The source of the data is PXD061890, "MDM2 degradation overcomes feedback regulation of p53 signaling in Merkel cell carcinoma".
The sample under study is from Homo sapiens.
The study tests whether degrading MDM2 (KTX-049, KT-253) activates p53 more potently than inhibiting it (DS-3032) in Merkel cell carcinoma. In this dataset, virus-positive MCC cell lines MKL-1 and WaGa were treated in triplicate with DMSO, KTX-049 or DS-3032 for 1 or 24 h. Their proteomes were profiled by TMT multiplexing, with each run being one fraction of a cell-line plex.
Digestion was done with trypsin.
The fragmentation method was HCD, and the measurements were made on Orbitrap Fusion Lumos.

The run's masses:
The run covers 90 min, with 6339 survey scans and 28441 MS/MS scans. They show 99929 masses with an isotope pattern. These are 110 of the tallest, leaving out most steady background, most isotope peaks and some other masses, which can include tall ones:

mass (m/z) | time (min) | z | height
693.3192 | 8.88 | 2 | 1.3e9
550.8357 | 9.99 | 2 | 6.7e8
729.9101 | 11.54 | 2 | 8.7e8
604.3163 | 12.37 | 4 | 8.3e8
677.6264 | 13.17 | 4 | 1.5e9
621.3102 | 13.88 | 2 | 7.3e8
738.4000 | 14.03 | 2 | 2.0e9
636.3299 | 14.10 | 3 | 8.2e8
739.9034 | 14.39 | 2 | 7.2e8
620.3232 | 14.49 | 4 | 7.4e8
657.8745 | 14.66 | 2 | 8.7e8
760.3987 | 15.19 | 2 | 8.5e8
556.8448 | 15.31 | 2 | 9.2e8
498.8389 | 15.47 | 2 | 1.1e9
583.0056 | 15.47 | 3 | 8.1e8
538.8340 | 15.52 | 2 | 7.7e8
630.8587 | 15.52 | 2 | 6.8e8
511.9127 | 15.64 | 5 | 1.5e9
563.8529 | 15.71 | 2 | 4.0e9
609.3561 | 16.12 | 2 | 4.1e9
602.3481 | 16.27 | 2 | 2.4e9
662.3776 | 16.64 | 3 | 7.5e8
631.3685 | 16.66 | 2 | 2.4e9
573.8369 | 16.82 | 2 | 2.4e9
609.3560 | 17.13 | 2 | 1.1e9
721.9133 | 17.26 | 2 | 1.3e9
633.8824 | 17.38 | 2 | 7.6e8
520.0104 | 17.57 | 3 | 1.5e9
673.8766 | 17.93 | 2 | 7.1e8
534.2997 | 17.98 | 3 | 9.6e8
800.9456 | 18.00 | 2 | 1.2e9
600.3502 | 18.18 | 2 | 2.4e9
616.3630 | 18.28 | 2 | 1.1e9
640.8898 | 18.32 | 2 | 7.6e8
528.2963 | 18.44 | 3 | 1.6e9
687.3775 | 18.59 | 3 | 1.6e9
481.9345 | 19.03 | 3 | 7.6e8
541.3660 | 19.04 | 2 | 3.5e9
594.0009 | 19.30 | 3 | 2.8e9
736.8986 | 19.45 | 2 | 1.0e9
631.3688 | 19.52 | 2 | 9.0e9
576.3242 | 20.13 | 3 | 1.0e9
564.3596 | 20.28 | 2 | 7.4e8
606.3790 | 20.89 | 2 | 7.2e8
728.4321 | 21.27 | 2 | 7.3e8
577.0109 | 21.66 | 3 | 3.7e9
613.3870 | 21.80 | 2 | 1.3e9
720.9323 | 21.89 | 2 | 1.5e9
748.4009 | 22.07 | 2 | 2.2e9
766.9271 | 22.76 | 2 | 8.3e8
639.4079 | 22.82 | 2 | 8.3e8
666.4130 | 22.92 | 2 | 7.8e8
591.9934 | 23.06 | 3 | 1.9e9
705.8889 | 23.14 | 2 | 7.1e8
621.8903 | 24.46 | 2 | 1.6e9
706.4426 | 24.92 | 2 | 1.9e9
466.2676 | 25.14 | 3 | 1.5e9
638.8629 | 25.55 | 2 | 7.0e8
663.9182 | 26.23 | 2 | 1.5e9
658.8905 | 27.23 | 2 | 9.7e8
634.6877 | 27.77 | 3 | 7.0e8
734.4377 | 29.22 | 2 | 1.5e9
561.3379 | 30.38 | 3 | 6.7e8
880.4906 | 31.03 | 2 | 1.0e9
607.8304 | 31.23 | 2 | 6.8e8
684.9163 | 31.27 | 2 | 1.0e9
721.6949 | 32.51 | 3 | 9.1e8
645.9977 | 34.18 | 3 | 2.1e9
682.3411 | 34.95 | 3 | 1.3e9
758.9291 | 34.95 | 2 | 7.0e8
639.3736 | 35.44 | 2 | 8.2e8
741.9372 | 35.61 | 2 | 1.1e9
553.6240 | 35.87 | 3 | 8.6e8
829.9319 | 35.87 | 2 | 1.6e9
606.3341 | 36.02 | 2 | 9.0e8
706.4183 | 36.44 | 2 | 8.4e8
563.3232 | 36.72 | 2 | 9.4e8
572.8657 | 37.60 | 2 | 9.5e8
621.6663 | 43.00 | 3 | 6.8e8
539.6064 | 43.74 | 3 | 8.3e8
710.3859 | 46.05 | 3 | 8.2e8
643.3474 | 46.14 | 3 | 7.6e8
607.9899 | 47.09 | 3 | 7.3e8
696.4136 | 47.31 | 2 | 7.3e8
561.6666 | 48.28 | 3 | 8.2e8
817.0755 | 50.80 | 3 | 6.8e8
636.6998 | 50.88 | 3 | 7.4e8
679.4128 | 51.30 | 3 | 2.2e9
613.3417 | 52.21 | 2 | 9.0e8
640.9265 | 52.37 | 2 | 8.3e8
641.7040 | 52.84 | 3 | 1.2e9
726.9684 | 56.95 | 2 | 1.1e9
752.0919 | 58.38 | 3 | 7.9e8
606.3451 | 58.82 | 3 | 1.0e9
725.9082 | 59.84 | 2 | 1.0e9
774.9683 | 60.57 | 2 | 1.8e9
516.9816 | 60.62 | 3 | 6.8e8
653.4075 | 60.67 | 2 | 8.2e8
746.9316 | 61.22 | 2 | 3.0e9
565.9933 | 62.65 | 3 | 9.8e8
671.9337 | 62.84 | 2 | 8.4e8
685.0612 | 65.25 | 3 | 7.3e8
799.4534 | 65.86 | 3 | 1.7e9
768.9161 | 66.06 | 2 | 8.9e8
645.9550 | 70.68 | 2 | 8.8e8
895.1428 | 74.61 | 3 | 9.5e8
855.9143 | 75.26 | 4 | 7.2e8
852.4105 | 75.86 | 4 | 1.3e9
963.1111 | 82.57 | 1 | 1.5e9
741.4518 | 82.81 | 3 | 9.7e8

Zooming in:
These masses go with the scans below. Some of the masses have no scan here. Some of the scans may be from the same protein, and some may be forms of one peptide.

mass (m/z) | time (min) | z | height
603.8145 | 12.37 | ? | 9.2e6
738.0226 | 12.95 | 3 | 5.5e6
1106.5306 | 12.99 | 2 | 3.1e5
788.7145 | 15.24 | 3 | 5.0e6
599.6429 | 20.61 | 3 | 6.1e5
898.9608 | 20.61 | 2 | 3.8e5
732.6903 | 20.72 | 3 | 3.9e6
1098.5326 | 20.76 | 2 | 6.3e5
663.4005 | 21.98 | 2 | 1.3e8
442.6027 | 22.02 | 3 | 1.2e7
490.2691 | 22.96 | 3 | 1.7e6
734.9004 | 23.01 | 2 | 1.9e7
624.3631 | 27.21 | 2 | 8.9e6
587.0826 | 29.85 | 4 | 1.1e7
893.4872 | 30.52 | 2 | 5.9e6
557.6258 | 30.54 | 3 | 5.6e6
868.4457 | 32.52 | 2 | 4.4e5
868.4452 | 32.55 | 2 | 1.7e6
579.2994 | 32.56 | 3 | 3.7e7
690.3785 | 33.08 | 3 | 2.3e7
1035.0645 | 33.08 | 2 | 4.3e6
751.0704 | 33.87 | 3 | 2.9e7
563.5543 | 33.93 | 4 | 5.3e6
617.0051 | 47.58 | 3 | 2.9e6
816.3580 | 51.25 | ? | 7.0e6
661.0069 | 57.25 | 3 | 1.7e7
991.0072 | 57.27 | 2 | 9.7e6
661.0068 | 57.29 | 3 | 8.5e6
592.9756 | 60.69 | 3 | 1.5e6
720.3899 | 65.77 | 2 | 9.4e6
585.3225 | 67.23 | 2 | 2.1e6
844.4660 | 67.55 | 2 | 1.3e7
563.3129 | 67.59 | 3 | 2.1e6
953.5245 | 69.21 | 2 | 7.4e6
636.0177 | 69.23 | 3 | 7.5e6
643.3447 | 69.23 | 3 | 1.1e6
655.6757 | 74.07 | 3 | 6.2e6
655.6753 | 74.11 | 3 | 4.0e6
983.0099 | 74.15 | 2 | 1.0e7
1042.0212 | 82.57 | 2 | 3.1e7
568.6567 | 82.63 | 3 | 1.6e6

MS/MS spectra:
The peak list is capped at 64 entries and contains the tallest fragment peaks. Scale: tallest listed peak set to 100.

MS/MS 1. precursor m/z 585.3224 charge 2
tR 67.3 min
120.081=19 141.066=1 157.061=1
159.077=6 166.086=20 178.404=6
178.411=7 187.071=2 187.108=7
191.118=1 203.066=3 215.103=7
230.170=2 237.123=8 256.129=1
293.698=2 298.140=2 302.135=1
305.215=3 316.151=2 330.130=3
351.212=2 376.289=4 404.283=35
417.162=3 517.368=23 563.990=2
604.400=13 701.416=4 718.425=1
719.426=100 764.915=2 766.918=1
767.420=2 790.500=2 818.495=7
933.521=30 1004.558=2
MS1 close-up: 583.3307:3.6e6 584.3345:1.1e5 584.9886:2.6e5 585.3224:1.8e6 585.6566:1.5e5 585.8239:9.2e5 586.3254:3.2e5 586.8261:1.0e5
Matches: {"[TMTpro]-VLSDVDAF": 0.99}
From: Exportin-5 (XPO5, Q9HAV4)
Annotation:
| m/z | ion |
|---|---|
| 120.08 | imm(F) |
| 159.08 | int DA-CO |
| 166.09 | y1 |
| 187.07 | int DA |
| 187.11 | int DV-CO |
| 203.07 | int SD |
| 215.10 | int DV |
| 237.12 | y2 |
| 298.14 | int LSD-H2O |
| 302.14 | int SDV |
| 305.22 | cleaved tag |
| 316.15 | int LSD |
| 330.13 | int DVD |
| 376.29 | a1 |
| 404.28 | b1 |
| 417.16 | int SDVD |
| 517.37 | b2 |
| 604.40 | b3 |
| 701.42 | b4-H2O |
| 719.43 | b4 |
| 790.50 | a5 |
| 818.50 | b5 |
| 933.52 | b6 |
| 1004.56 | b7 |

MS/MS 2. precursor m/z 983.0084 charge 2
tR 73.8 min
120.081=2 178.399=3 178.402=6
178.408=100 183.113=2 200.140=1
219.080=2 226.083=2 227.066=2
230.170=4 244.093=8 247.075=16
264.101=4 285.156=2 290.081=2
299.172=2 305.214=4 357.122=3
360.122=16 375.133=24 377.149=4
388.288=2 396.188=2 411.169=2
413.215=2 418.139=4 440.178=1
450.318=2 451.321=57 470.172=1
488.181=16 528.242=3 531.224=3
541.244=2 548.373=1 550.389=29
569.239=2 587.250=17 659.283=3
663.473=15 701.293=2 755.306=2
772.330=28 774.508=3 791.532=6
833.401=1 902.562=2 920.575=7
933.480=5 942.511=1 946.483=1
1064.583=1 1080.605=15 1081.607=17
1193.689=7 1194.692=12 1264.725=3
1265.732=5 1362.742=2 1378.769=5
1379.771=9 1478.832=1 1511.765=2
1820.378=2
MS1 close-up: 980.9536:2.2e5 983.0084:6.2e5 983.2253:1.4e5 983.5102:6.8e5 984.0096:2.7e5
Matches: {"[Acetyl]-AMDQVNALC[Carbamidomethyl]EQLVK[TMTpro]": 0.99}
From: Exportin-5 (XPO5, Q9HAV4)
Annotation:
| m/z | ion |
|---|---|
| 219.08 | int MD-CO |
| 244.09 | int DQ |
| 247.08 | int MD |
| 285.16 | int VNA |
| 290.08 | int C[Carbamidomethyl]E |
| 299.17 | int NAL |
| 305.21 | cleaved tag |
| 360.12 | b3 |
| 375.13 | int MDQ |
| 413.22 | int QVNA |
| 418.14 | int C[Carbamidomethyl]EQ |
| 451.32 | y1 |
| 470.17 | b4-H2O |
| 488.18 | b4 |
| 531.22 | int LC[Carbamidomethyl]EQ |
| 550.39 | y2 |
| 569.24 | b5-H2O |
| 587.25 | b5 |
| 663.47 | y3 |
| 701.29 | b6 |
| 755.31 | b7-NH3 |
| 772.33 | b7 |
| 774.51 | y4-NH3 |
| 791.53 | y4 |
| 902.56 | y5-H2O |
| 920.58 | y5 |
| 1080.61 | y6 |
| 1081.61 | y6 iso1 |
| 1193.69 | y7 |
| 1264.73 | y8 |
| 1378.77 | y9 |

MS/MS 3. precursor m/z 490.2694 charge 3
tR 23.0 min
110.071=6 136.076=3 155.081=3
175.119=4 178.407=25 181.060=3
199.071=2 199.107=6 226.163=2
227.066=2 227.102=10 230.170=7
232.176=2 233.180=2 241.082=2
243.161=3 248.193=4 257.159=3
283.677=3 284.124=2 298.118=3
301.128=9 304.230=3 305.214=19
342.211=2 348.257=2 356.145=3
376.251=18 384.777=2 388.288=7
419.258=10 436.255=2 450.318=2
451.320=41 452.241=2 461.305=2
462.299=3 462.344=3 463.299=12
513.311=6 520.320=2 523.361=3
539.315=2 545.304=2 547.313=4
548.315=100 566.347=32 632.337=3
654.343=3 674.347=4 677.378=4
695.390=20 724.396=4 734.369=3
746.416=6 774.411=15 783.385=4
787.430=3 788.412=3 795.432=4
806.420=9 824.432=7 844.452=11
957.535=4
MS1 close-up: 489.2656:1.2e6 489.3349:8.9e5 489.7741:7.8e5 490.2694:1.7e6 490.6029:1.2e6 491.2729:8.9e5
Matches: {"[TMTpro]-WGPEEDK[TMTpro]": 0.95}
From: SURP and G-patch domain-containing protein 1 (SUGP1, Q8IWZ8)
Annotation:
| m/z | ion |
|---|---|
| 155.08 | int GP |
| 199.11 | int PE-CO |
| 226.16 | y1^2 |
| 227.10 | int PE |
| 283.68 | y2^2 |
| 284.12 | int GPE |
| 305.21 | cleaved tag |
| 356.15 | int PEE |
| 451.32 | y1 |
| 452.24 | y5-H2O^2 |
| 463.30 | a1 |
| 520.32 | a2 |
| 548.32 | b2 |
| 566.35 | y2 |
| 677.38 | y3-H2O |
| 695.39 | y3 |
| 746.42 | a4 |
| 774.41 | b4 |
| 806.42 | y4-H2O |
| 824.43 | y4 |

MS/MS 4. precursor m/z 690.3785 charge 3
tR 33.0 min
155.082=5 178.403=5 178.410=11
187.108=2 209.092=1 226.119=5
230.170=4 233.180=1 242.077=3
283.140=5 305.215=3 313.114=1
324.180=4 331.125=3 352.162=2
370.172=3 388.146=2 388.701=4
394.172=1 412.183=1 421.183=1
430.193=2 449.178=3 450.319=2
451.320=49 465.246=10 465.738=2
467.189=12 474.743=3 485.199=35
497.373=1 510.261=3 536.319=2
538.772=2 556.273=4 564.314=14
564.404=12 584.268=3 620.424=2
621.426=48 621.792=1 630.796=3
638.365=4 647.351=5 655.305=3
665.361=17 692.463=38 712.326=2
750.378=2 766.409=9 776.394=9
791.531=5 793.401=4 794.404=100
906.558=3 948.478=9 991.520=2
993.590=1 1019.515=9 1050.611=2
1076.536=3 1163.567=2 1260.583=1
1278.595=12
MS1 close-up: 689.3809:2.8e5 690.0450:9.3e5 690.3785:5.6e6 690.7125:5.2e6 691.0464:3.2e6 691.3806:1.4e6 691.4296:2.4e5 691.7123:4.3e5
Matches: {"[TMTpro]-C[Carbamidomethyl]VTEPGAGSDVAGIK[TMTpro]": 0.99}
From: Medium-chain specific acyl-CoA dehydrogenase, mitochondrial (ACADM, P11310)
Annotation:
| m/z | ion |
|---|---|
| 155.08 | int PG |
| 226.12 | int PGA |
| 283.14 | int PGAG |
| 305.22 | cleaved tag |
| 331.13 | int AGSD |
| 370.17 | int PGAGS |
| 451.32 | y1 |
| 465.25 | b1 |
| 485.20 | int PGAGSD |
| 536.32 | a2 |
| 564.31 | b2 |
| 564.40 | y2 |
| 621.43 | y3 |
| 638.37 | y11^2 |
| 647.35 | b3-H2O |
| 665.36 | b3 |
| 692.46 | y4 |
| 766.41 | a4 |
| 776.39 | b4-H2O |
| 791.53 | y5 |
| 794.40 | b4 |
| 906.56 | y6 |
| 948.48 | b6 |
| 991.52 | a7 |
| 993.59 | y7 |
| 1019.52 | b7 |
| 1050.61 | y8 |
| 1076.54 | b8 |
| 1163.57 | b9 |
| 1260.58 | b10-H2O |
| 1278.60 | b10 |

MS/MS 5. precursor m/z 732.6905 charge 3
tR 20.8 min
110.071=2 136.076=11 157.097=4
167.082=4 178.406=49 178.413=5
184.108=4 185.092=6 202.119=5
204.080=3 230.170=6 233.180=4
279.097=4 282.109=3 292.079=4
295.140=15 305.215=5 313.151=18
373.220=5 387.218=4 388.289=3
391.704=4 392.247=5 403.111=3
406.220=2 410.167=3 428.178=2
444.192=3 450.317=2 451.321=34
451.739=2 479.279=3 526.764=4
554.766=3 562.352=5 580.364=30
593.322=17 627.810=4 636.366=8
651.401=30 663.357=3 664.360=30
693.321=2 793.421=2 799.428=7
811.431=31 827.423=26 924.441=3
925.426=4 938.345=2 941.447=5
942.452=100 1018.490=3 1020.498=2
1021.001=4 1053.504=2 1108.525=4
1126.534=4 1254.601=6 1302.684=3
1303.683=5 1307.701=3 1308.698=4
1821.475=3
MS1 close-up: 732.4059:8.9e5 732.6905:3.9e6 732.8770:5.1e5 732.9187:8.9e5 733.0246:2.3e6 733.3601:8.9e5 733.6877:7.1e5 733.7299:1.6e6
Matches: {"[TMTpro]-SSNAYDPSQMC[Carbamidomethyl]AEK[TMTpro]": 0.99}
From: Bromodomain adjacent to zinc finger domain protein 1A (BAZ1A, Q9NRL2)
Annotation:
| m/z | ion |
|---|---|
| 136.08 | imm(Y) |
| 157.10 | int PS-CO |
| 167.08 | int PS-H2O |
| 185.09 | int PS |
| 279.10 | int YD |
| 292.08 | int MC[Carbamidomethyl] |
| 295.14 | int PSQ-H2O |
| 305.22 | cleaved tag |
| 313.15 | int PSQ |
| 392.25 | b1 |
| 406.22 | y4^2 |
| 428.18 | int DPSQ |
| 444.19 | int PSQM |
| 451.32 | y1 |
| 479.28 | b2 |
| 526.76 | y6-H2O^2 |
| 562.35 | y2-H2O |
| 580.36 | y2 |
| 593.32 | b3 |
| 627.81 | y8^2 |
| 636.37 | a4 |
| 651.40 | y3 |
| 664.36 | b4 |
| 793.42 | y4-H2O |
| 799.43 | a5 |
| 811.43 | y4 |
| 827.42 | b5 |
| 924.44 | b6-H2O |
| 925.43 | b6-NH3 |
| 942.45 | b6 |
| 1053.50 | y6-NH3 |
| 1108.53 | b8-H2O |
| 1126.53 | b8 |
| 1254.60 | b9 |

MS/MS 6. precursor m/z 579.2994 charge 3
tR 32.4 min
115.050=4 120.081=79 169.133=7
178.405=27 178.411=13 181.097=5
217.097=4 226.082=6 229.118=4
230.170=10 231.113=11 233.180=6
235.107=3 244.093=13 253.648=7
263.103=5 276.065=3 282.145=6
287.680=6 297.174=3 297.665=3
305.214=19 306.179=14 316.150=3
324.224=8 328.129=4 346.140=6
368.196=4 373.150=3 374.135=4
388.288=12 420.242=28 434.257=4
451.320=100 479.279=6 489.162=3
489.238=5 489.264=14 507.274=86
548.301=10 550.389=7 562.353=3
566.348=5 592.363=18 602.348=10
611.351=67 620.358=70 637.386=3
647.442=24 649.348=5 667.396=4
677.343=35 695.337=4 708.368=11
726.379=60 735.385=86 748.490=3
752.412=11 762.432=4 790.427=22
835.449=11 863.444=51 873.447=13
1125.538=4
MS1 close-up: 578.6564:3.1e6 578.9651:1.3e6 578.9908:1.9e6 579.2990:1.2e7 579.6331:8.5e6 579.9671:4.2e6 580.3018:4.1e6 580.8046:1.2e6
Matches: {"[TMTpro]-DSLDQFDC[Carbamidomethyl]K[TMTpro]": 0.99}
From: Exportin-5 (XPO5, Q9HAV4)
Annotation:
| m/z | ion |
|---|---|
| 120.08 | imm(F) |
| 229.12 | int LD |
| 235.11 | int FD-CO |
| 244.09 | int DQ |
| 263.10 | int FD |
| 276.07 | int DC[Carbamidomethyl] |
| 297.67 | y2-NH3^2 |
| 305.21 | cleaved tag |
| 306.18 | y2^2 |
| 316.15 | int SLD |
| 420.24 | b1 |
| 451.32 | y1 |
| 479.28 | a2 |
| 489.26 | b2-H2O |
| 507.27 | b2 |
| 592.36 | a3 |
| 602.35 | b3-H2O |
| 611.35 | y2 |
| 620.36 | b3 |
| 708.37 | y3-H2O |
| 726.38 | y3 |
| 735.39 | b4 |
| 835.45 | a5 |
| 863.44 | b5 |
| 873.45 | y4 |
| 1125.54 | b7 |

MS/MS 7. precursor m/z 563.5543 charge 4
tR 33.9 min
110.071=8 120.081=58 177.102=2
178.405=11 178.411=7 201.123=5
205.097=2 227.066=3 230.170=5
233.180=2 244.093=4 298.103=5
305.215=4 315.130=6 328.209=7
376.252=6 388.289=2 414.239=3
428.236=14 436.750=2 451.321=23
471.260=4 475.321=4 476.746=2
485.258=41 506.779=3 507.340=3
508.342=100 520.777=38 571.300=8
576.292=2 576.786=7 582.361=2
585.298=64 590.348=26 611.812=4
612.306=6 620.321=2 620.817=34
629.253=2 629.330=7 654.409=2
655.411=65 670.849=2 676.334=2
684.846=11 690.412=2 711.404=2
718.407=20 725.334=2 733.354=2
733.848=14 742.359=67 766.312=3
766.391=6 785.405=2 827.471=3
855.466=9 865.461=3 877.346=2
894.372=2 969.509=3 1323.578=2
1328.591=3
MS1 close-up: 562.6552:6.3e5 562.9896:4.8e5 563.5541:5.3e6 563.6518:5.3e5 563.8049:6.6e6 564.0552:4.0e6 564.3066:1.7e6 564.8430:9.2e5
Matches: {"[TMTpro]-AVDQHNAEAQDIFGK[TMTpro]": 0.99}
From: Kinesin-like protein KIF11 (KIF11, P52732)
Annotation:
| m/z | ion |
|---|---|
| 110.07 | imm(H) |
| 120.08 | imm(F) |
| 177.10 | int FG-CO |
| 205.10 | int FG |
| 244.09 | int DQ |
| 305.22 | cleaved tag |
| 315.13 | int NAE |
| 328.21 | y3^2 |
| 376.25 | b1 |
| 428.24 | b5^2 |
| 451.32 | y1 |
| 475.32 | b2 |
| 476.75 | b6-NH3^2 |
| 485.26 | b6^2 |
| 508.34 | y2 |
| 520.78 | b7^2 |
| 576.29 | b8-H2O^2 |
| 576.79 | b8-NH3^2 |
| 585.30 | b8^2 |
| 590.35 | b3 |
| 611.81 | b9-H2O^2 |
| 612.31 | b9-NH3^2 |
| 620.82 | b9^2 |
| 655.41 | y3 |
| 676.33 | b10-NH3^2 |
| 684.85 | b10^2 |
| 690.41 | a4 |
| 718.41 | b4 |
| 733.35 | b11-H2O^2 |
| 733.85 | b11-NH3^2 |
| 742.36 | b11^2 |
| 827.47 | a5 |
| 855.47 | b5 |
| 969.51 | b6 |

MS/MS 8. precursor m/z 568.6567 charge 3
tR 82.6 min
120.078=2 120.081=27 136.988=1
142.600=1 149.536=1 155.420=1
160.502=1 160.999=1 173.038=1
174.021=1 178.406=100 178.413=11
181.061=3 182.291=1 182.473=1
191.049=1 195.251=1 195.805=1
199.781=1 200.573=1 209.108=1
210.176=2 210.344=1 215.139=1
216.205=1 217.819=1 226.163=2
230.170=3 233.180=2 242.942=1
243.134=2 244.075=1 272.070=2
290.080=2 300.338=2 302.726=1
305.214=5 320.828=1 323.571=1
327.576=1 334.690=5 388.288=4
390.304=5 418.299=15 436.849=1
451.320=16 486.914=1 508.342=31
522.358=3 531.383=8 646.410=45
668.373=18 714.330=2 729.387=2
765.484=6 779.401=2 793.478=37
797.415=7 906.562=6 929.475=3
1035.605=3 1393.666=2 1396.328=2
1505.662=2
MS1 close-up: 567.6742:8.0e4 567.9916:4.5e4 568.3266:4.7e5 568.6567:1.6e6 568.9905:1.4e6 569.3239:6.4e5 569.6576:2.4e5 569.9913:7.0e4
Matches: no reliable match

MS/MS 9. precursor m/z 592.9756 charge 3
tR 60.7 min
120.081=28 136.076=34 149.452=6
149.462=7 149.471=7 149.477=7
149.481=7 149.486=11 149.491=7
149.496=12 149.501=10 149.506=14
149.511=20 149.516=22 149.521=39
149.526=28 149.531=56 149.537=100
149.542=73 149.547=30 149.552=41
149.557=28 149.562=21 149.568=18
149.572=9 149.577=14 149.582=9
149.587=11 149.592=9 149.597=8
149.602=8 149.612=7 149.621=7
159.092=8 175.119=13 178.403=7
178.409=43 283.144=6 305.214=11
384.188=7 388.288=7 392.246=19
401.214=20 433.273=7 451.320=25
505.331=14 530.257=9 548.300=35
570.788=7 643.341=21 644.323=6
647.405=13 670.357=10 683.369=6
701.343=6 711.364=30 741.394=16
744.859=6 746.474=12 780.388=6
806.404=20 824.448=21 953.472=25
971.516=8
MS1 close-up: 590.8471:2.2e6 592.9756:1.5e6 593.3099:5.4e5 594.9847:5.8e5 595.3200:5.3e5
Matches: {"[TMTpro]-QDYIFYLEPER": 0.99}
From: Semaphorin-3F (SEMA3F, Q13275)
Annotation:
| m/z | ion |
|---|---|
| 120.08 | imm(F) |
| 136.08 | imm(Y) |
| 175.12 | y1 |
| 305.21 | cleaved tag |
| 384.19 | y3-NH3 |
| 401.21 | y3 |
| 433.27 | b1 |
| 530.26 | y4 |
| 548.30 | b2 |
| 643.34 | y5 |
| 683.37 | a3 |
| 711.36 | b3 |
| 806.40 | y6 |
| 824.45 | b4 |
| 953.47 | y7 |
| 971.52 | b5 |

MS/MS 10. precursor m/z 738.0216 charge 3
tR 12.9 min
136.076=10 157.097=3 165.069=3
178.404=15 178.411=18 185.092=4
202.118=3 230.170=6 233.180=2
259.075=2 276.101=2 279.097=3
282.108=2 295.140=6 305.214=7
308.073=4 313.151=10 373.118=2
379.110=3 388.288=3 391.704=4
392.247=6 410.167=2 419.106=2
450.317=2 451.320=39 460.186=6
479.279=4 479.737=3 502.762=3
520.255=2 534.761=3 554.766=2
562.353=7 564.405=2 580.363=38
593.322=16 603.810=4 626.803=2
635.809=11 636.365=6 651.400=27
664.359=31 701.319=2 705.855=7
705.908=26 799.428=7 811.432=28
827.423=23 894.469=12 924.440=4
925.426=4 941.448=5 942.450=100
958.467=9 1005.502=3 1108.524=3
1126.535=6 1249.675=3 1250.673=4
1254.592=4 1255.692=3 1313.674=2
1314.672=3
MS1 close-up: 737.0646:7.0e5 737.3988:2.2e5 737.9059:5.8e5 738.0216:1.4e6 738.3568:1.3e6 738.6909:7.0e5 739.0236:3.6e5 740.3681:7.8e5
Against scan 5, this peptide measures about 15.99 Da heavier. Shared peaks include that scan's b5, b6, b8, b9, y1, y2, y3 and y4. Moved by the same mass, divided by the ion's charge: scan 5's y8^2 to 635.81.
Matches: {"[TMTpro]-SSNAYDPSQM[Oxidation]C[Carbamidomethyl]AEK[TMTpro]": 0.99}
From: Bromodomain adjacent to zinc finger domain protein 1A (BAZ1A, Q9NRL2)
Annotation:
| m/z | ion |
|---|---|
| 136.08 | imm(Y) |
| 157.10 | int PS-CO |
| 185.09 | int PS |
| 276.10 | int QM[Oxidation] |
| 279.10 | int YD |
| 295.14 | int PSQ-H2O |
| 305.21 | cleaved tag |
| 308.07 | int M[Oxidation]C[Carbamidomethyl] |
| 313.15 | int PSQ |
| 379.11 | int M[Oxidation]C[Carbamidomethyl]A |
| 392.25 | b1 |
| 451.32 | y1 |
| 460.19 | int PSQM[Oxidation] |
| 479.28 | b2 |
| 479.74 | y5^2 |
| 534.76 | y6-H2O^2 |
| 562.35 | y2-H2O |
| 580.36 | y2 |
| 593.32 | b3 |
| 603.81 | y8-CH4SO^2 |
| 626.80 | y8-H2O^2 |
| 635.81 | y8^2 |
| 636.37 | a4 |
| 651.40 | y3 |
| 664.36 | b4 |
| 799.43 | a5 |
| 811.43 | y4 |
| 827.42 | b5 |
| 894.47 | y5-CH4SO |
| 924.44 | b6-H2O |
| 925.43 | b6-NH3 |
| 941.45 | y5-NH3 |
| 942.45 | b6 |
| 958.47 | y5 |
| 1108.52 | b8-H2O |
| 1126.54 | b8 |
| 1254.59 | b9 |

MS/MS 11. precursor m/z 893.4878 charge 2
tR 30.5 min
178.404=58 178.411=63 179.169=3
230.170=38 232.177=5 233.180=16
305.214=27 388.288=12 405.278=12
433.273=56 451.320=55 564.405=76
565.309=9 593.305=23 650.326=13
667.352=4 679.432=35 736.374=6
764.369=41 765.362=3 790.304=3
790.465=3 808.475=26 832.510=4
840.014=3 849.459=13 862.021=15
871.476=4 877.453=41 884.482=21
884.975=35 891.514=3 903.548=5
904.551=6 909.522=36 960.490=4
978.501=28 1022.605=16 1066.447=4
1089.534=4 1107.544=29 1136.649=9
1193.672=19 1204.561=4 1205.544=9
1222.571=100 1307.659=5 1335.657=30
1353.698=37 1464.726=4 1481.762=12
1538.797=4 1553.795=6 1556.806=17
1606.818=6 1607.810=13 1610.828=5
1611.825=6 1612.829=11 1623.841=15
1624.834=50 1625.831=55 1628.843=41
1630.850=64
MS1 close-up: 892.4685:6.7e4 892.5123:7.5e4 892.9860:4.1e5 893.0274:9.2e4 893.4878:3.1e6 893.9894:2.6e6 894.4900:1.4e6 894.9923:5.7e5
Matches: {"[TMTpro]-QC[Carbamidomethyl]GNLTEDLK[TMTpro]": 0.99}
From: Kinesin-like protein KIF11 (KIF11, P52732)
Annotation:
| m/z | ion |
|---|---|
| 305.21 | cleaved tag |
| 405.28 | a1 |
| 433.27 | b1 |
| 451.32 | y1 |
| 564.41 | y2 |
| 565.31 | a2 |
| 593.31 | b2 |
| 650.33 | b3 |
| 679.43 | y3 |
| 736.37 | a4 |
| 764.37 | b4 |
| 790.47 | y4-H2O |
| 808.48 | y4 |
| 849.46 | a5 |
| 877.45 | b5 |
| 884.48 | precursor-H2O^2 |
| 884.98 | precursor-NH3^2 |
| 891.51 | y5-H2O |
| 909.52 | y5 |
| 960.49 | b6-H2O |
| 978.50 | b6 |
| 1022.61 | y6 |
| 1089.53 | b7-H2O |
| 1107.54 | b7 |
| 1136.65 | y7 |
| 1193.67 | y8 |
| 1204.56 | b8-H2O |
| 1205.54 | b8-NH3 |
| 1222.57 | b8 |
| 1307.66 | a9 |
| 1335.66 | b9 |
| 1353.70 | y9 |

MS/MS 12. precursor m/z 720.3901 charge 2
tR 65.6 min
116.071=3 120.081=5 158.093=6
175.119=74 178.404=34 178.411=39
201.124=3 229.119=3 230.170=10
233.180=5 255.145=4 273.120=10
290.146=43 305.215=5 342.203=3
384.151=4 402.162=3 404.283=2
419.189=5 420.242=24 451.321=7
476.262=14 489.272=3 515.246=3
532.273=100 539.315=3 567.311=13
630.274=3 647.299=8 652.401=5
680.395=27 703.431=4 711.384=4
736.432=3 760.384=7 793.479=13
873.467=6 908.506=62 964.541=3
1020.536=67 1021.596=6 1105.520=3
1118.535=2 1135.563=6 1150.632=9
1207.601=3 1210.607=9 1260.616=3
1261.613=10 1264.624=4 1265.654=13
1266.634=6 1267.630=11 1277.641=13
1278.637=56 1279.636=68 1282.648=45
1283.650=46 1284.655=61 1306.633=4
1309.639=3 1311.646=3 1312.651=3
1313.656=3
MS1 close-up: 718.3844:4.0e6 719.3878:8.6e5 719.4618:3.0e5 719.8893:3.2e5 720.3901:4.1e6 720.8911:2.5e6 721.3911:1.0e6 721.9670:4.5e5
Matches: {"[TMTpro]-DFLLDIEDR": 0.99}
From: Bromodomain adjacent to zinc finger domain protein 1A (BAZ1A, Q9NRL2)
Annotation:
| m/z | ion |
|---|---|
| 120.08 | imm(F) |
| 158.09 | y1-NH3 |
| 175.12 | y1 |
| 201.12 | int LD-CO |
| 229.12 | int LD |
| 273.12 | y2-NH3 |
| 290.15 | y2 |
| 305.22 | cleaved tag |
| 342.20 | int LLD |
| 402.16 | y3-NH3 |
| 419.19 | y3 |
| 420.24 | b1 |
| 489.27 | int FLLD |
| 515.25 | y4-NH3 |
| 532.27 | y4 |
| 539.32 | a2 |
| 567.31 | b2 |
| 630.27 | y5-NH3 |
| 647.30 | y5 |
| 652.40 | a3 |
| 680.40 | b3 |
| 711.38 | precursor-H2O^2 |
| 760.38 | y6 |
| 793.48 | b4 |
| 873.47 | y7 |
| 908.51 | b5 |
| 1020.54 | y8 |
| 1021.60 | b6 |
| 1150.63 | b7 |
| 1265.65 | b8 |

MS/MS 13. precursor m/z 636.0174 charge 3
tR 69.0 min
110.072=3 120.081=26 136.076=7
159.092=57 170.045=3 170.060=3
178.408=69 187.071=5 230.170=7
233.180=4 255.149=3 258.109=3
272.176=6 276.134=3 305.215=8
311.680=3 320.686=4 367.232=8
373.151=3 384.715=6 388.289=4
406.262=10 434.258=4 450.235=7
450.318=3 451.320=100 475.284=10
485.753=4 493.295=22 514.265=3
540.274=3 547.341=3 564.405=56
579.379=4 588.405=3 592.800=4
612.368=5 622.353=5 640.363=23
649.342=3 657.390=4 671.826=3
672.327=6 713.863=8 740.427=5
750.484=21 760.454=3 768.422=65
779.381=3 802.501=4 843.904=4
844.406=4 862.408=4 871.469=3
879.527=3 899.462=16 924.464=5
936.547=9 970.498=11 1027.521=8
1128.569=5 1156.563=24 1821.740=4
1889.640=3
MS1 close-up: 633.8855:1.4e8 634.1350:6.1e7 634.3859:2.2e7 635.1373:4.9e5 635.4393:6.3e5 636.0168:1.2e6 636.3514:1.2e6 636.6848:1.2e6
Matches: {"[TMTpro]-TSFQMAGEWLK[TMTpro]": 0.99}
From: Exportin-5 (XPO5, Q9HAV4)
Annotation:
| m/z | ion |
|---|---|
| 120.08 | imm(F) |
| 159.09 | imm(W) |
| 187.07 | int GE |
| 258.11 | int AGE |
| 276.13 | int FQ |
| 305.22 | cleaved tag |
| 367.23 | y3-NH3^2 |
| 373.15 | int GEW |
| 406.26 | b1 |
| 451.32 | y1 |
| 475.28 | b2-H2O |
| 493.30 | b2 |
| 564.41 | y2 |
| 612.37 | a3 |
| 622.35 | b3-H2O |
| 640.36 | b3 |
| 740.43 | a4 |
| 750.48 | y3 |
| 768.42 | b4 |
| 871.47 | a5 |
| 879.53 | y4 |
| 899.46 | b5 |
| 936.55 | y5 |
| 970.50 | b6 |
| 1027.52 | b7 |
| 1128.57 | a8 |
| 1156.56 | b8 |

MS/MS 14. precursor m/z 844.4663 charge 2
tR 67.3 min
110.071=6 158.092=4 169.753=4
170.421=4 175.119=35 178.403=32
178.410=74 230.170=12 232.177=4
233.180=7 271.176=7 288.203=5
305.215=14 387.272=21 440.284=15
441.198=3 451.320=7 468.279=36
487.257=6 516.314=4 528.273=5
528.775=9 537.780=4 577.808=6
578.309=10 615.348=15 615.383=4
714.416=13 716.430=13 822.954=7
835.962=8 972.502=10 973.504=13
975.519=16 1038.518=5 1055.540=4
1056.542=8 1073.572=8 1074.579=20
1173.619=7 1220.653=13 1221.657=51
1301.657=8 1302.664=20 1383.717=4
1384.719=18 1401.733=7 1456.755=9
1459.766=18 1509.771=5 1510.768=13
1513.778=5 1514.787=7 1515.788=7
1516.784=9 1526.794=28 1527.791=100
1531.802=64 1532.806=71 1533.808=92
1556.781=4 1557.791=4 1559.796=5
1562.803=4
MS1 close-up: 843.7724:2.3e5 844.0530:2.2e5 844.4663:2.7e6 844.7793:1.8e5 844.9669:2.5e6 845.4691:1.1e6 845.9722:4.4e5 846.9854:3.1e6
Matches: {"[TMTpro]-YFVEETVEVIR": 0.99}
From: Bromodomain adjacent to zinc finger domain protein 1A (BAZ1A, Q9NRL2)
Annotation:
| m/z | ion |
|---|---|
| 158.09 | y1-NH3 |
| 175.12 | y1 |
| 271.18 | y2-NH3 |
| 288.20 | y2 |
| 305.22 | cleaved tag |
| 387.27 | y3 |
| 440.28 | a1 |
| 468.28 | b1 |
| 516.31 | y4 |
| 615.35 | b2 |
| 615.38 | y5 |
| 714.42 | b3 |
| 716.43 | y6 |
| 972.50 | b5 |
| 1055.54 | b6-H2O |
| 1220.65 | y10 |
| 1301.66 | b8 |

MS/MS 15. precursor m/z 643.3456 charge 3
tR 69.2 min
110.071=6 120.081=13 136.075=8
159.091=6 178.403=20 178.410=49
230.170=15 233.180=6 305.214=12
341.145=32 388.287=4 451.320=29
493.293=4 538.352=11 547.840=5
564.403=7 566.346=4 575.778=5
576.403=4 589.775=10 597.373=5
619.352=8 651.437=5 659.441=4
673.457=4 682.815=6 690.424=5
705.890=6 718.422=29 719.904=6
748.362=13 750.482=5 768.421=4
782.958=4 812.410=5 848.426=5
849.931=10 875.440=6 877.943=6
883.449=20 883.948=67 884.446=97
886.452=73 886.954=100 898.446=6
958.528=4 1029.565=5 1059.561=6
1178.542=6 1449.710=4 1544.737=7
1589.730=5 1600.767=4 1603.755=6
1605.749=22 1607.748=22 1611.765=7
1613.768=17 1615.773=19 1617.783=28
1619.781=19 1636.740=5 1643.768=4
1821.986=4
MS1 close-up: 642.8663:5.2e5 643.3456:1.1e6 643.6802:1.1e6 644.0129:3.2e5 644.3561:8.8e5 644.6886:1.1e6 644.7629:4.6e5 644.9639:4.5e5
Matches: {"[TMTpro]-TSFQMAGEWLK[TMTpro] with a sodium ion in place of a proton (+21.982 Da) (unlocalised)": 0.40, "another sequence or form": 0.60}
From: Exportin-5 (XPO5, Q9HAV4), if the peptide is right
Annotation:
| m/z | ion |
|---|---|
| 120.08 | imm(F) |
| 159.09 | imm(W) |
| 305.21 | cleaved tag |
| 451.32 | y1 |
| 493.29 | b2 |
| 564.40 | y2 |
| 750.48 | y3 |
| 768.42 | b4 |
| 958.53 | y5 |
| 1029.57 | y6 |
| 1178.54 | b8 |

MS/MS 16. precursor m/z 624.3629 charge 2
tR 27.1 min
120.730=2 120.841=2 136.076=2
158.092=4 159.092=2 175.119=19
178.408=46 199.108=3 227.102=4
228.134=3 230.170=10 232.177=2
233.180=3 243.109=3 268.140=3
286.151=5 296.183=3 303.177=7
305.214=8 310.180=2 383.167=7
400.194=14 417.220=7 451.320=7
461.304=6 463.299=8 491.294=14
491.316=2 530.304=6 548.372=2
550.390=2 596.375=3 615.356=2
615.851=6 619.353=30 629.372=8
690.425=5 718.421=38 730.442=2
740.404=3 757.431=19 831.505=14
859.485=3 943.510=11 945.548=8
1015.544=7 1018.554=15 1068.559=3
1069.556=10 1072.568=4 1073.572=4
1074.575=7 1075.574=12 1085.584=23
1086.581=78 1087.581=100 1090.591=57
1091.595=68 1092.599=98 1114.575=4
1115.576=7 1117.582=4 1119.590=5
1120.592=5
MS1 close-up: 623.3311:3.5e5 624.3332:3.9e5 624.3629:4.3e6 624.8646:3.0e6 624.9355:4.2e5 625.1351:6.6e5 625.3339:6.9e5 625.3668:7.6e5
Matches: {"[TMTpro]-WQVINQR": 0.99}
From: Exportin-5 (XPO5, Q9HAV4)
Annotation:
| m/z | ion |
|---|---|
| 158.09 | y1-NH3 |
| 159.09 | imm(W) |
| 175.12 | y1 |
| 286.15 | y2-NH3 |
| 303.18 | y2 |
| 305.21 | cleaved tag |
| 400.19 | y3-NH3 |
| 417.22 | y3 |
| 463.30 | a1 |
| 491.29 | b1 |
| 530.30 | y4 |
| 615.36 | precursor-H2O^2 |
| 615.85 | precursor-NH3^2 |
| 619.35 | b2 |
| 629.37 | y5 |
| 690.43 | a3 |
| 718.42 | b3 |
| 740.40 | y6-NH3 |
| 757.43 | y6 |
| 831.51 | b4 |
| 945.55 | b5 |

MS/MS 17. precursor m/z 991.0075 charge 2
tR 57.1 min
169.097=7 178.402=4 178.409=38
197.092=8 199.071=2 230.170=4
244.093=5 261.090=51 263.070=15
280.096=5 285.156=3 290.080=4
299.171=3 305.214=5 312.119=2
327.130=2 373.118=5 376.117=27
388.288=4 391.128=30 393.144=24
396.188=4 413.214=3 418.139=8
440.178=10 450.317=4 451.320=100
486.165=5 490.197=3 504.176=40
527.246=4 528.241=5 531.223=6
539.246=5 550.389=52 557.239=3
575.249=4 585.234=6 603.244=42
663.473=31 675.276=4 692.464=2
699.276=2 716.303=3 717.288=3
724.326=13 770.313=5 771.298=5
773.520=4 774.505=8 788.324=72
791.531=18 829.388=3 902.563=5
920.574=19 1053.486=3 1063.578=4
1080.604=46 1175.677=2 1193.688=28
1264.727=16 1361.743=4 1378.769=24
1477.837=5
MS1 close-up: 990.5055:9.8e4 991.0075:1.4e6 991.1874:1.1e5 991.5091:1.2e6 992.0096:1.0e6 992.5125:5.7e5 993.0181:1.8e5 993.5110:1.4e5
Compared with scan 2, this peptide measures about 16.00 Da heavier. Shared peaks include scan 2's y2, y3, y4, y5, y6, y7, y8 and y9. Moved by the same mass: that scan's b3 to 376.12, b4 to 504.18, b5 to 603.24, b6 to 717.29, b7 to 788.32.
Matches: {"[Acetyl]-AM[Oxidation]DQVNALC[Carbamidomethyl]EQLVK[TMTpro]": 0.99}
From: Exportin-5 (XPO5, Q9HAV4)
Annotation:
| m/z | ion |
|---|---|
| 197.09 | b2-CH4SO |
| 244.09 | int DQ |
| 261.09 | b2 |
| 263.07 | int M[Oxidation]D |
| 285.16 | int VNA |
| 290.08 | int C[Carbamidomethyl]E |
| 299.17 | int NAL |
| 305.21 | cleaved tag |
| 312.12 | b3-CH4SO |
| 376.12 | b3 |
| 391.13 | int M[Oxidation]DQ |
| 413.21 | int QVNA |
| 418.14 | int C[Carbamidomethyl]EQ |
| 440.18 | b4-CH4SO |
| 451.32 | y1 |
| 486.17 | b4-H2O |
| 490.20 | int M[Oxidation]DQV |
| 504.18 | b4 |
| 531.22 | int LC[Carbamidomethyl]EQ |
| 539.25 | b5-CH4SO |
| 550.39 | y2 |
| 575.25 | a5 |
| 585.23 | b5-H2O |
| 603.24 | b5 |
| 663.47 | y3 |
| 699.28 | b6-H2O |
| 717.29 | b6 |
| 724.33 | b7-CH4SO |
| 770.31 | b7-H2O |
| 771.30 | b7-NH3 |
| 773.52 | y4-H2O |
| 774.51 | y4-NH3 |
| 788.32 | b7 |
| 791.53 | y4 |
| 902.56 | y5-H2O |
| 920.57 | y5 |
| 1063.58 | y6-NH3 |
| 1080.60 | y6 |
| 1175.68 | y7-H2O |
| 1193.69 | y7 |
| 1264.73 | y8 |
| 1361.74 | y9-NH3 |
| 1378.77 | y9 |
| 1477.84 | y10 |

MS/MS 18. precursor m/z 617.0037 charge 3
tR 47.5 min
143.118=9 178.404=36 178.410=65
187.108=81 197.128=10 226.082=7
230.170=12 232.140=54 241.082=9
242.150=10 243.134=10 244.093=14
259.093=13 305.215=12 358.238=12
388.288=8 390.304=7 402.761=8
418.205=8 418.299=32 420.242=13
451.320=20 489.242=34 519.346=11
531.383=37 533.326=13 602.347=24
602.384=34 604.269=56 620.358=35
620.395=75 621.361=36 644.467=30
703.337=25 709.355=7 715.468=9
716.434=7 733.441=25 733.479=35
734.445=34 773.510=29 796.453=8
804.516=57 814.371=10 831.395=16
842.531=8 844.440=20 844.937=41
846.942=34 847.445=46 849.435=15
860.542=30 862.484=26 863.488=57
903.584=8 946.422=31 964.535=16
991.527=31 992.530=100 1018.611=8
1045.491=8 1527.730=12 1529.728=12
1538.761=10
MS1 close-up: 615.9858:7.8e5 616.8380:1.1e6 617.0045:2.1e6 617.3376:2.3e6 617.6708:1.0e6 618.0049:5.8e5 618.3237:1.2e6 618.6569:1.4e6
Matches: {"[TMTpro]-LTTIAVDQVDAADGR": 0.99}
From: Semaphorin-3F (SEMA3F, Q13275)
Annotation:
| m/z | ion |
|---|---|
| 232.14 | y2 |
| 244.09 | int ADG |
| 305.22 | cleaved tag |
| 390.30 | a1 |
| 418.21 | y4 |
| 418.30 | b1 |
| 489.24 | y5 |
| 519.35 | b2 |
| 602.38 | b3-H2O |
| 604.27 | y6 |
| 620.40 | b3 |
| 703.34 | y7 |
| 715.47 | b4-H2O |
| 733.48 | b4 |
| 804.52 | b5 |
| 814.37 | y8-NH3 |
| 831.40 | y8 |
| 903.58 | b6 |
| 946.42 | y9 |
| 1018.61 | b7 |
| 1045.49 | y10 |

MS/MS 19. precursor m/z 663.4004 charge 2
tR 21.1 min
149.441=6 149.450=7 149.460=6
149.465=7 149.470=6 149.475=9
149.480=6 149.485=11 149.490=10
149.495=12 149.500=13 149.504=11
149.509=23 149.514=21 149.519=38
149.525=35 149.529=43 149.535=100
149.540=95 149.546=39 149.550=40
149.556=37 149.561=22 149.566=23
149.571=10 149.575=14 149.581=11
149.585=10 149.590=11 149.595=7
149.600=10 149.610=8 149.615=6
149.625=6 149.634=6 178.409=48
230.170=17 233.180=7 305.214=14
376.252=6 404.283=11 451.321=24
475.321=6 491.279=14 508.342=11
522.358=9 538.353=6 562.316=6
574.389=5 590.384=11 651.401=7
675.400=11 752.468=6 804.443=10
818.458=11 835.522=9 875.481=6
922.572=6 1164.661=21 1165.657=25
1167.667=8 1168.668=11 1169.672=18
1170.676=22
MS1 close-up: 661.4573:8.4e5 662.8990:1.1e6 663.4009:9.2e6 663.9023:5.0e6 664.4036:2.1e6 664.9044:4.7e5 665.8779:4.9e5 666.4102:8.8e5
Matches: {"[TMTpro]-ADALEAK[TMTpro]": 0.90}
From: Bromodomain adjacent to zinc finger domain protein 1A (BAZ1A, Q9NRL2)
Annotation:
| m/z | ion |
|---|---|
| 305.21 | cleaved tag |
| 376.25 | b1 |
| 451.32 | y1 |
| 491.28 | b2 |
| 522.36 | y2 |
| 562.32 | b3 |
| 651.40 | y3 |
| 675.40 | b4 |
| 804.44 | b5 |
| 835.52 | y5 |
| 875.48 | b6 |

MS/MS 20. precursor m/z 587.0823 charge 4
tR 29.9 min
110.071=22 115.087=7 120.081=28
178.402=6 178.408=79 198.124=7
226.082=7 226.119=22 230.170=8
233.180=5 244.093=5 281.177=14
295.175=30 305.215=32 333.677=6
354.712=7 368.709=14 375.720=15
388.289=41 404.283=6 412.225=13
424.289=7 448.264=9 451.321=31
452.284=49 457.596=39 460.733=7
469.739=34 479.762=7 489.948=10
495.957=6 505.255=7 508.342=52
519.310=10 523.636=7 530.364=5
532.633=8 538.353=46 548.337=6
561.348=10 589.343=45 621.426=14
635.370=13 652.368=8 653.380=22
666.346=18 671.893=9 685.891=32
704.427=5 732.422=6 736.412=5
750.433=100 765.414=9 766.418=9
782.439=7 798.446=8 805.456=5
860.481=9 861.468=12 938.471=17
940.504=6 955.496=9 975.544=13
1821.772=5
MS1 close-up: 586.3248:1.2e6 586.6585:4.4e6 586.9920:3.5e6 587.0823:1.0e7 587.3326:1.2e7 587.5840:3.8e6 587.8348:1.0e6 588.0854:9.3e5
Matches: {"[TMTpro]-FHFSDK[TMTpro]PQPDSK[TMTpro]": 0.99}
From: Bromodomain adjacent to zinc finger domain protein 1A (BAZ1A, Q9NRL2)
Annotation:
| m/z | ion |
|---|---|
| 110.07 | imm(H) |
| 120.08 | imm(F) |
| 198.12 | int PQ-CO |
| 226.12 | int PQ |
| 295.18 | b2^2 |
| 305.22 | cleaved tag |
| 368.71 | b3^2 |
| 375.72 | y4^2 |
| 412.23 | b4^2 |
| 424.29 | a1 |
| 451.32 | y1 |
| 452.28 | b1 |
| 457.60 | b6^3 |
| 460.73 | b5-H2O^2 |
| 469.74 | b5^2 |
| 479.76 | y6-NH3^2 |
| 489.95 | b7^3 |
| 530.36 | int K[TMTpro]P |
| 532.63 | b8^3 |
| 538.35 | y2 |
| 548.34 | int DK[TMTpro] |
| 561.35 | a2 |
| 589.34 | b2 |
| 635.37 | y3-H2O |
| 653.38 | y3 |
| 685.89 | b6^2 |
| 704.43 | y7^2 |
| 732.42 | y4-H2O |
| 736.41 | b3 |
| 750.43 | y4 |
| 782.44 | precursor^3 |
| 798.45 | b8^2 |
| 805.46 | y9^2 |
| 860.48 | y5-H2O |
| 861.47 | y5-NH3 |
| 938.47 | b5 |
| 975.54 | y6 |

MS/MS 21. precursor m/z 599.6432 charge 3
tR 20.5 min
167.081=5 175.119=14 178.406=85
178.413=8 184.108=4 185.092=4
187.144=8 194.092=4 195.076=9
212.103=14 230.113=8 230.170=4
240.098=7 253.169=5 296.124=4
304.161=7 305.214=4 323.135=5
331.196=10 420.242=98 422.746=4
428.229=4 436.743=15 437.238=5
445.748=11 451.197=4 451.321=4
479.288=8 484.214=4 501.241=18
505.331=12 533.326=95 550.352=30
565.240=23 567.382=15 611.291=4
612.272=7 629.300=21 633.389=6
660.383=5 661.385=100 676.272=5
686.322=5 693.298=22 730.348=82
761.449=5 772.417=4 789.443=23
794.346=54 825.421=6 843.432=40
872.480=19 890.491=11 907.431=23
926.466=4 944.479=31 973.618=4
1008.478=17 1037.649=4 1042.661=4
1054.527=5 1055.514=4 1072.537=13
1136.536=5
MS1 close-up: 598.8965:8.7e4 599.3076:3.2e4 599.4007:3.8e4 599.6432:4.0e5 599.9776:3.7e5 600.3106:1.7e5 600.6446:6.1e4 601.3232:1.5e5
Matches: {"[TMTpro]-DIQQTLTQNM[Oxidation]ER": 0.99}
From: Exportin-5 (XPO5, Q9HAV4)
Annotation:
| m/z | ion |
|---|---|
| 175.12 | y1 |
| 212.10 | int QT-H2O |
| 230.11 | int QT |
| 304.16 | y2 |
| 305.21 | cleaved tag |
| 420.24 | b1 |
| 451.20 | y3 |
| 501.24 | y4-CH4SO |
| 505.33 | a2 |
| 533.33 | b2 |
| 565.24 | y4 |
| 629.30 | y5-CH4SO |
| 633.39 | a3 |
| 661.39 | b3 |
| 676.27 | y5-NH3 |
| 693.30 | y5 |
| 730.35 | y6-CH4SO |
| 761.45 | a4 |
| 772.42 | b4-NH3 |
| 789.44 | b4 |
| 794.35 | y6 |
| 843.43 | y7-CH4SO |
| 872.48 | b5-H2O |
| 890.49 | b5 |
| 907.43 | y7 |
| 944.48 | y8-CH4SO |
| 1008.48 | y8 |
| 1072.54 | y9-CH4SO |
| 1136.54 | y9 |

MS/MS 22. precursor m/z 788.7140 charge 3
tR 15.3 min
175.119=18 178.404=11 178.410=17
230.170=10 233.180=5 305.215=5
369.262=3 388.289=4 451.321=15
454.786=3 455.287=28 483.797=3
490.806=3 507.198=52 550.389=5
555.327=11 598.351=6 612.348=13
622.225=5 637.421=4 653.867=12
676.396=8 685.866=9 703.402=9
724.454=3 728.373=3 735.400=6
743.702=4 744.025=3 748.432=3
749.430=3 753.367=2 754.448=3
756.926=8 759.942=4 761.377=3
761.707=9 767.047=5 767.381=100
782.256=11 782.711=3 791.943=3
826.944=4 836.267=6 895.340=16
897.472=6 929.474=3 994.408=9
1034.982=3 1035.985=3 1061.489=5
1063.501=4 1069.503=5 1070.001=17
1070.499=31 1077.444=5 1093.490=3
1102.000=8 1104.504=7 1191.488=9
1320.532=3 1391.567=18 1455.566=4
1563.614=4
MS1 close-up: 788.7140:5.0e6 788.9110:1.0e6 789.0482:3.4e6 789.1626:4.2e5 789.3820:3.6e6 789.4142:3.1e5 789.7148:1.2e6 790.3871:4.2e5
Matches: {"[TMTpro]-K[TMTpro]GDAENM[Oxidation]VLC[Carbamidomethyl]DGC[Carbamidomethyl]DR": 0.99}
From: Bromodomain adjacent to zinc finger domain protein 1A (BAZ1A, Q9NRL2)
Annotation:
| m/z | ion |
|---|---|
| 175.12 | y1 |
| 305.22 | cleaved tag |
| 369.26 | b1^2 |
| 455.29 | b3^2 |
| 490.81 | b4^2 |
| 507.20 | y4 |
| 555.33 | b5^2 |
| 612.35 | b6^2 |
| 622.23 | y5 |
| 685.87 | b7^2 |
| 735.40 | b8^2 |
| 767.38 | precursor-CH4SO^3 |
| 782.26 | y6 |
| 782.71 | precursor-H2O^3 |
| 791.94 | b9^2 |
| 895.34 | y7 |
| 929.47 | b11^2 |
| 994.41 | y8 |
| 1077.44 | y9-CH4SO |
| 1191.49 | y10-CH4SO |
| 1320.53 | y11-CH4SO |
| 1391.57 | y12-CH4SO |
| 1455.57 | y12 |
| 1563.61 | y14-CH4SO |

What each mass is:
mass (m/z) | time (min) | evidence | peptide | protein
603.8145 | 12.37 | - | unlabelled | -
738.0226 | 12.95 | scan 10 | [TMTpro]-SSNAYDPSQM[Oxidation]C[Carbamidomethyl]AEK[TMTpro] | BAZ1A
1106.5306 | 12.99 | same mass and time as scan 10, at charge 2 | [TMTpro]-SSNAYDPSQM[Oxidation]C[Carbamidomethyl]AEK[TMTpro] | BAZ1A
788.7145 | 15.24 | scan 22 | [TMTpro]-K[TMTpro]GDAENM[Oxidation]VLC[Carbamidomethyl]DGC[Carbamidomethyl]DR | BAZ1A
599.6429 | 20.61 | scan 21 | [TMTpro]-DIQQTLTQNM[Oxidation]ER | XPO5
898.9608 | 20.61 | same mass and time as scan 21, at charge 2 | [TMTpro]-DIQQTLTQNM[Oxidation]ER | XPO5
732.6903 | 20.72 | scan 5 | [TMTpro]-SSNAYDPSQMC[Carbamidomethyl]AEK[TMTpro] | BAZ1A
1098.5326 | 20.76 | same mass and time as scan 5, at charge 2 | [TMTpro]-SSNAYDPSQMC[Carbamidomethyl]AEK[TMTpro] | BAZ1A
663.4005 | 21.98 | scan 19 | [TMTpro]-ADALEAK[TMTpro] | BAZ1A
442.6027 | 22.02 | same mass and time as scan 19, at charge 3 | [TMTpro]-ADALEAK[TMTpro] | BAZ1A
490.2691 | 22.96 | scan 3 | [TMTpro]-WGPEEDK[TMTpro] | SUGP1
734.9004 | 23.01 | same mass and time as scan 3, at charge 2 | [TMTpro]-WGPEEDK[TMTpro] | SUGP1
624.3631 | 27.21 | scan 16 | [TMTpro]-WQVINQR | XPO5
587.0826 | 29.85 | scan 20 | [TMTpro]-FHFSDK[TMTpro]PQPDSK[TMTpro] | BAZ1A
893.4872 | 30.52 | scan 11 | [TMTpro]-QC[Carbamidomethyl]GNLTEDLK[TMTpro] | KIF11
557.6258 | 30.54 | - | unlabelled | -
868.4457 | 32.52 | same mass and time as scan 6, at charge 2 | [TMTpro]-DSLDQFDC[Carbamidomethyl]K[TMTpro] | XPO5
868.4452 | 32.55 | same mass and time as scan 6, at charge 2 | [TMTpro]-DSLDQFDC[Carbamidomethyl]K[TMTpro] | XPO5
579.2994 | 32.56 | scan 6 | [TMTpro]-DSLDQFDC[Carbamidomethyl]K[TMTpro] | XPO5
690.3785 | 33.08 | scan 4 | [TMTpro]-C[Carbamidomethyl]VTEPGAGSDVAGIK[TMTpro] | ACADM
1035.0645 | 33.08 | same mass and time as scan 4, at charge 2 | [TMTpro]-C[Carbamidomethyl]VTEPGAGSDVAGIK[TMTpro] | ACADM
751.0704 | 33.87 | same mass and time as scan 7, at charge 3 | [TMTpro]-AVDQHNAEAQDIFGK[TMTpro] | KIF11
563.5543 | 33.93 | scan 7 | [TMTpro]-AVDQHNAEAQDIFGK[TMTpro] | KIF11
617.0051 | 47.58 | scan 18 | [TMTpro]-LTTIAVDQVDAADGR | SEMA3F
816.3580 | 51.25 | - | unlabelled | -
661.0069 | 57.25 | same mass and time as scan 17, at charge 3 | [Acetyl]-AM[Oxidation]DQVNALC[Carbamidomethyl]EQLVK[TMTpro] | XPO5
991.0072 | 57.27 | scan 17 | [Acetyl]-AM[Oxidation]DQVNALC[Carbamidomethyl]EQLVK[TMTpro] | XPO5
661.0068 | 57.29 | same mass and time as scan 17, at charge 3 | [Acetyl]-AM[Oxidation]DQVNALC[Carbamidomethyl]EQLVK[TMTpro] | XPO5
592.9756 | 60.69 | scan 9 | [TMTpro]-QDYIFYLEPER | SEMA3F
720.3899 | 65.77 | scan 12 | [TMTpro]-DFLLDIEDR | BAZ1A
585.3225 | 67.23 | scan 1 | [TMTpro]-VLSDVDAF | XPO5
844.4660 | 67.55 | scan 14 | [TMTpro]-YFVEETVEVIR | BAZ1A
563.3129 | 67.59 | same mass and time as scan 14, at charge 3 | [TMTpro]-YFVEETVEVIR | BAZ1A
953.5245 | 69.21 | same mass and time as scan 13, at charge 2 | [TMTpro]-TSFQMAGEWLK[TMTpro] | XPO5
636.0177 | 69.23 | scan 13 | [TMTpro]-TSFQMAGEWLK[TMTpro] | XPO5
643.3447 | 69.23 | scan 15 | [TMTpro]-TSFQMAGEWLK[TMTpro], carrying a sodium ion in place of a proton (+21.982 Da) at an undetermined site (only a guess) | XPO5, if the peptide is right
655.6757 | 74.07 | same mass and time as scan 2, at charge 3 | [Acetyl]-AMDQVNALC[Carbamidomethyl]EQLVK[TMTpro] | XPO5
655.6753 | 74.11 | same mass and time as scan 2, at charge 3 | [Acetyl]-AMDQVNALC[Carbamidomethyl]EQLVK[TMTpro] | XPO5
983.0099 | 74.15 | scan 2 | [Acetyl]-AMDQVNALC[Carbamidomethyl]EQLVK[TMTpro] | XPO5
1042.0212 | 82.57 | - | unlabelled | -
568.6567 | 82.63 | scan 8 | unlabelled | -

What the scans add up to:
- Scans 1, 2, 6, 13, 16, 17 and 21: 6 peptides of Exportin-5 (XPO5, Q9HAV4). These scans cover residues 2-15, 177-188, 457-467, 688-695, 931-937 and 1124-1132 of its 1204 residues. Scan 15 may belong here too.
- Scans 5, 10, 12, 14, 19, 20 and 22: 6 peptides of Bromodomain adjacent to zinc finger domain protein 1A (BAZ1A, Q9NRL2). These scans cover residues 116-126, 332-338, 941-952, 960-973, 981-989 and 1157-1171 of its 1556 residues.
- Scans 7 and 11: 2 peptides of Kinesin-like protein KIF11 (KIF11, P52732). These scans cover residues 522-536 and 703-712 of its 1056 residues.
- Scans 9 and 18: 2 peptides of Semaphorin-3F (SEMA3F, Q13275). These scans cover residues 183-193 and 463-477 of its 785 residues.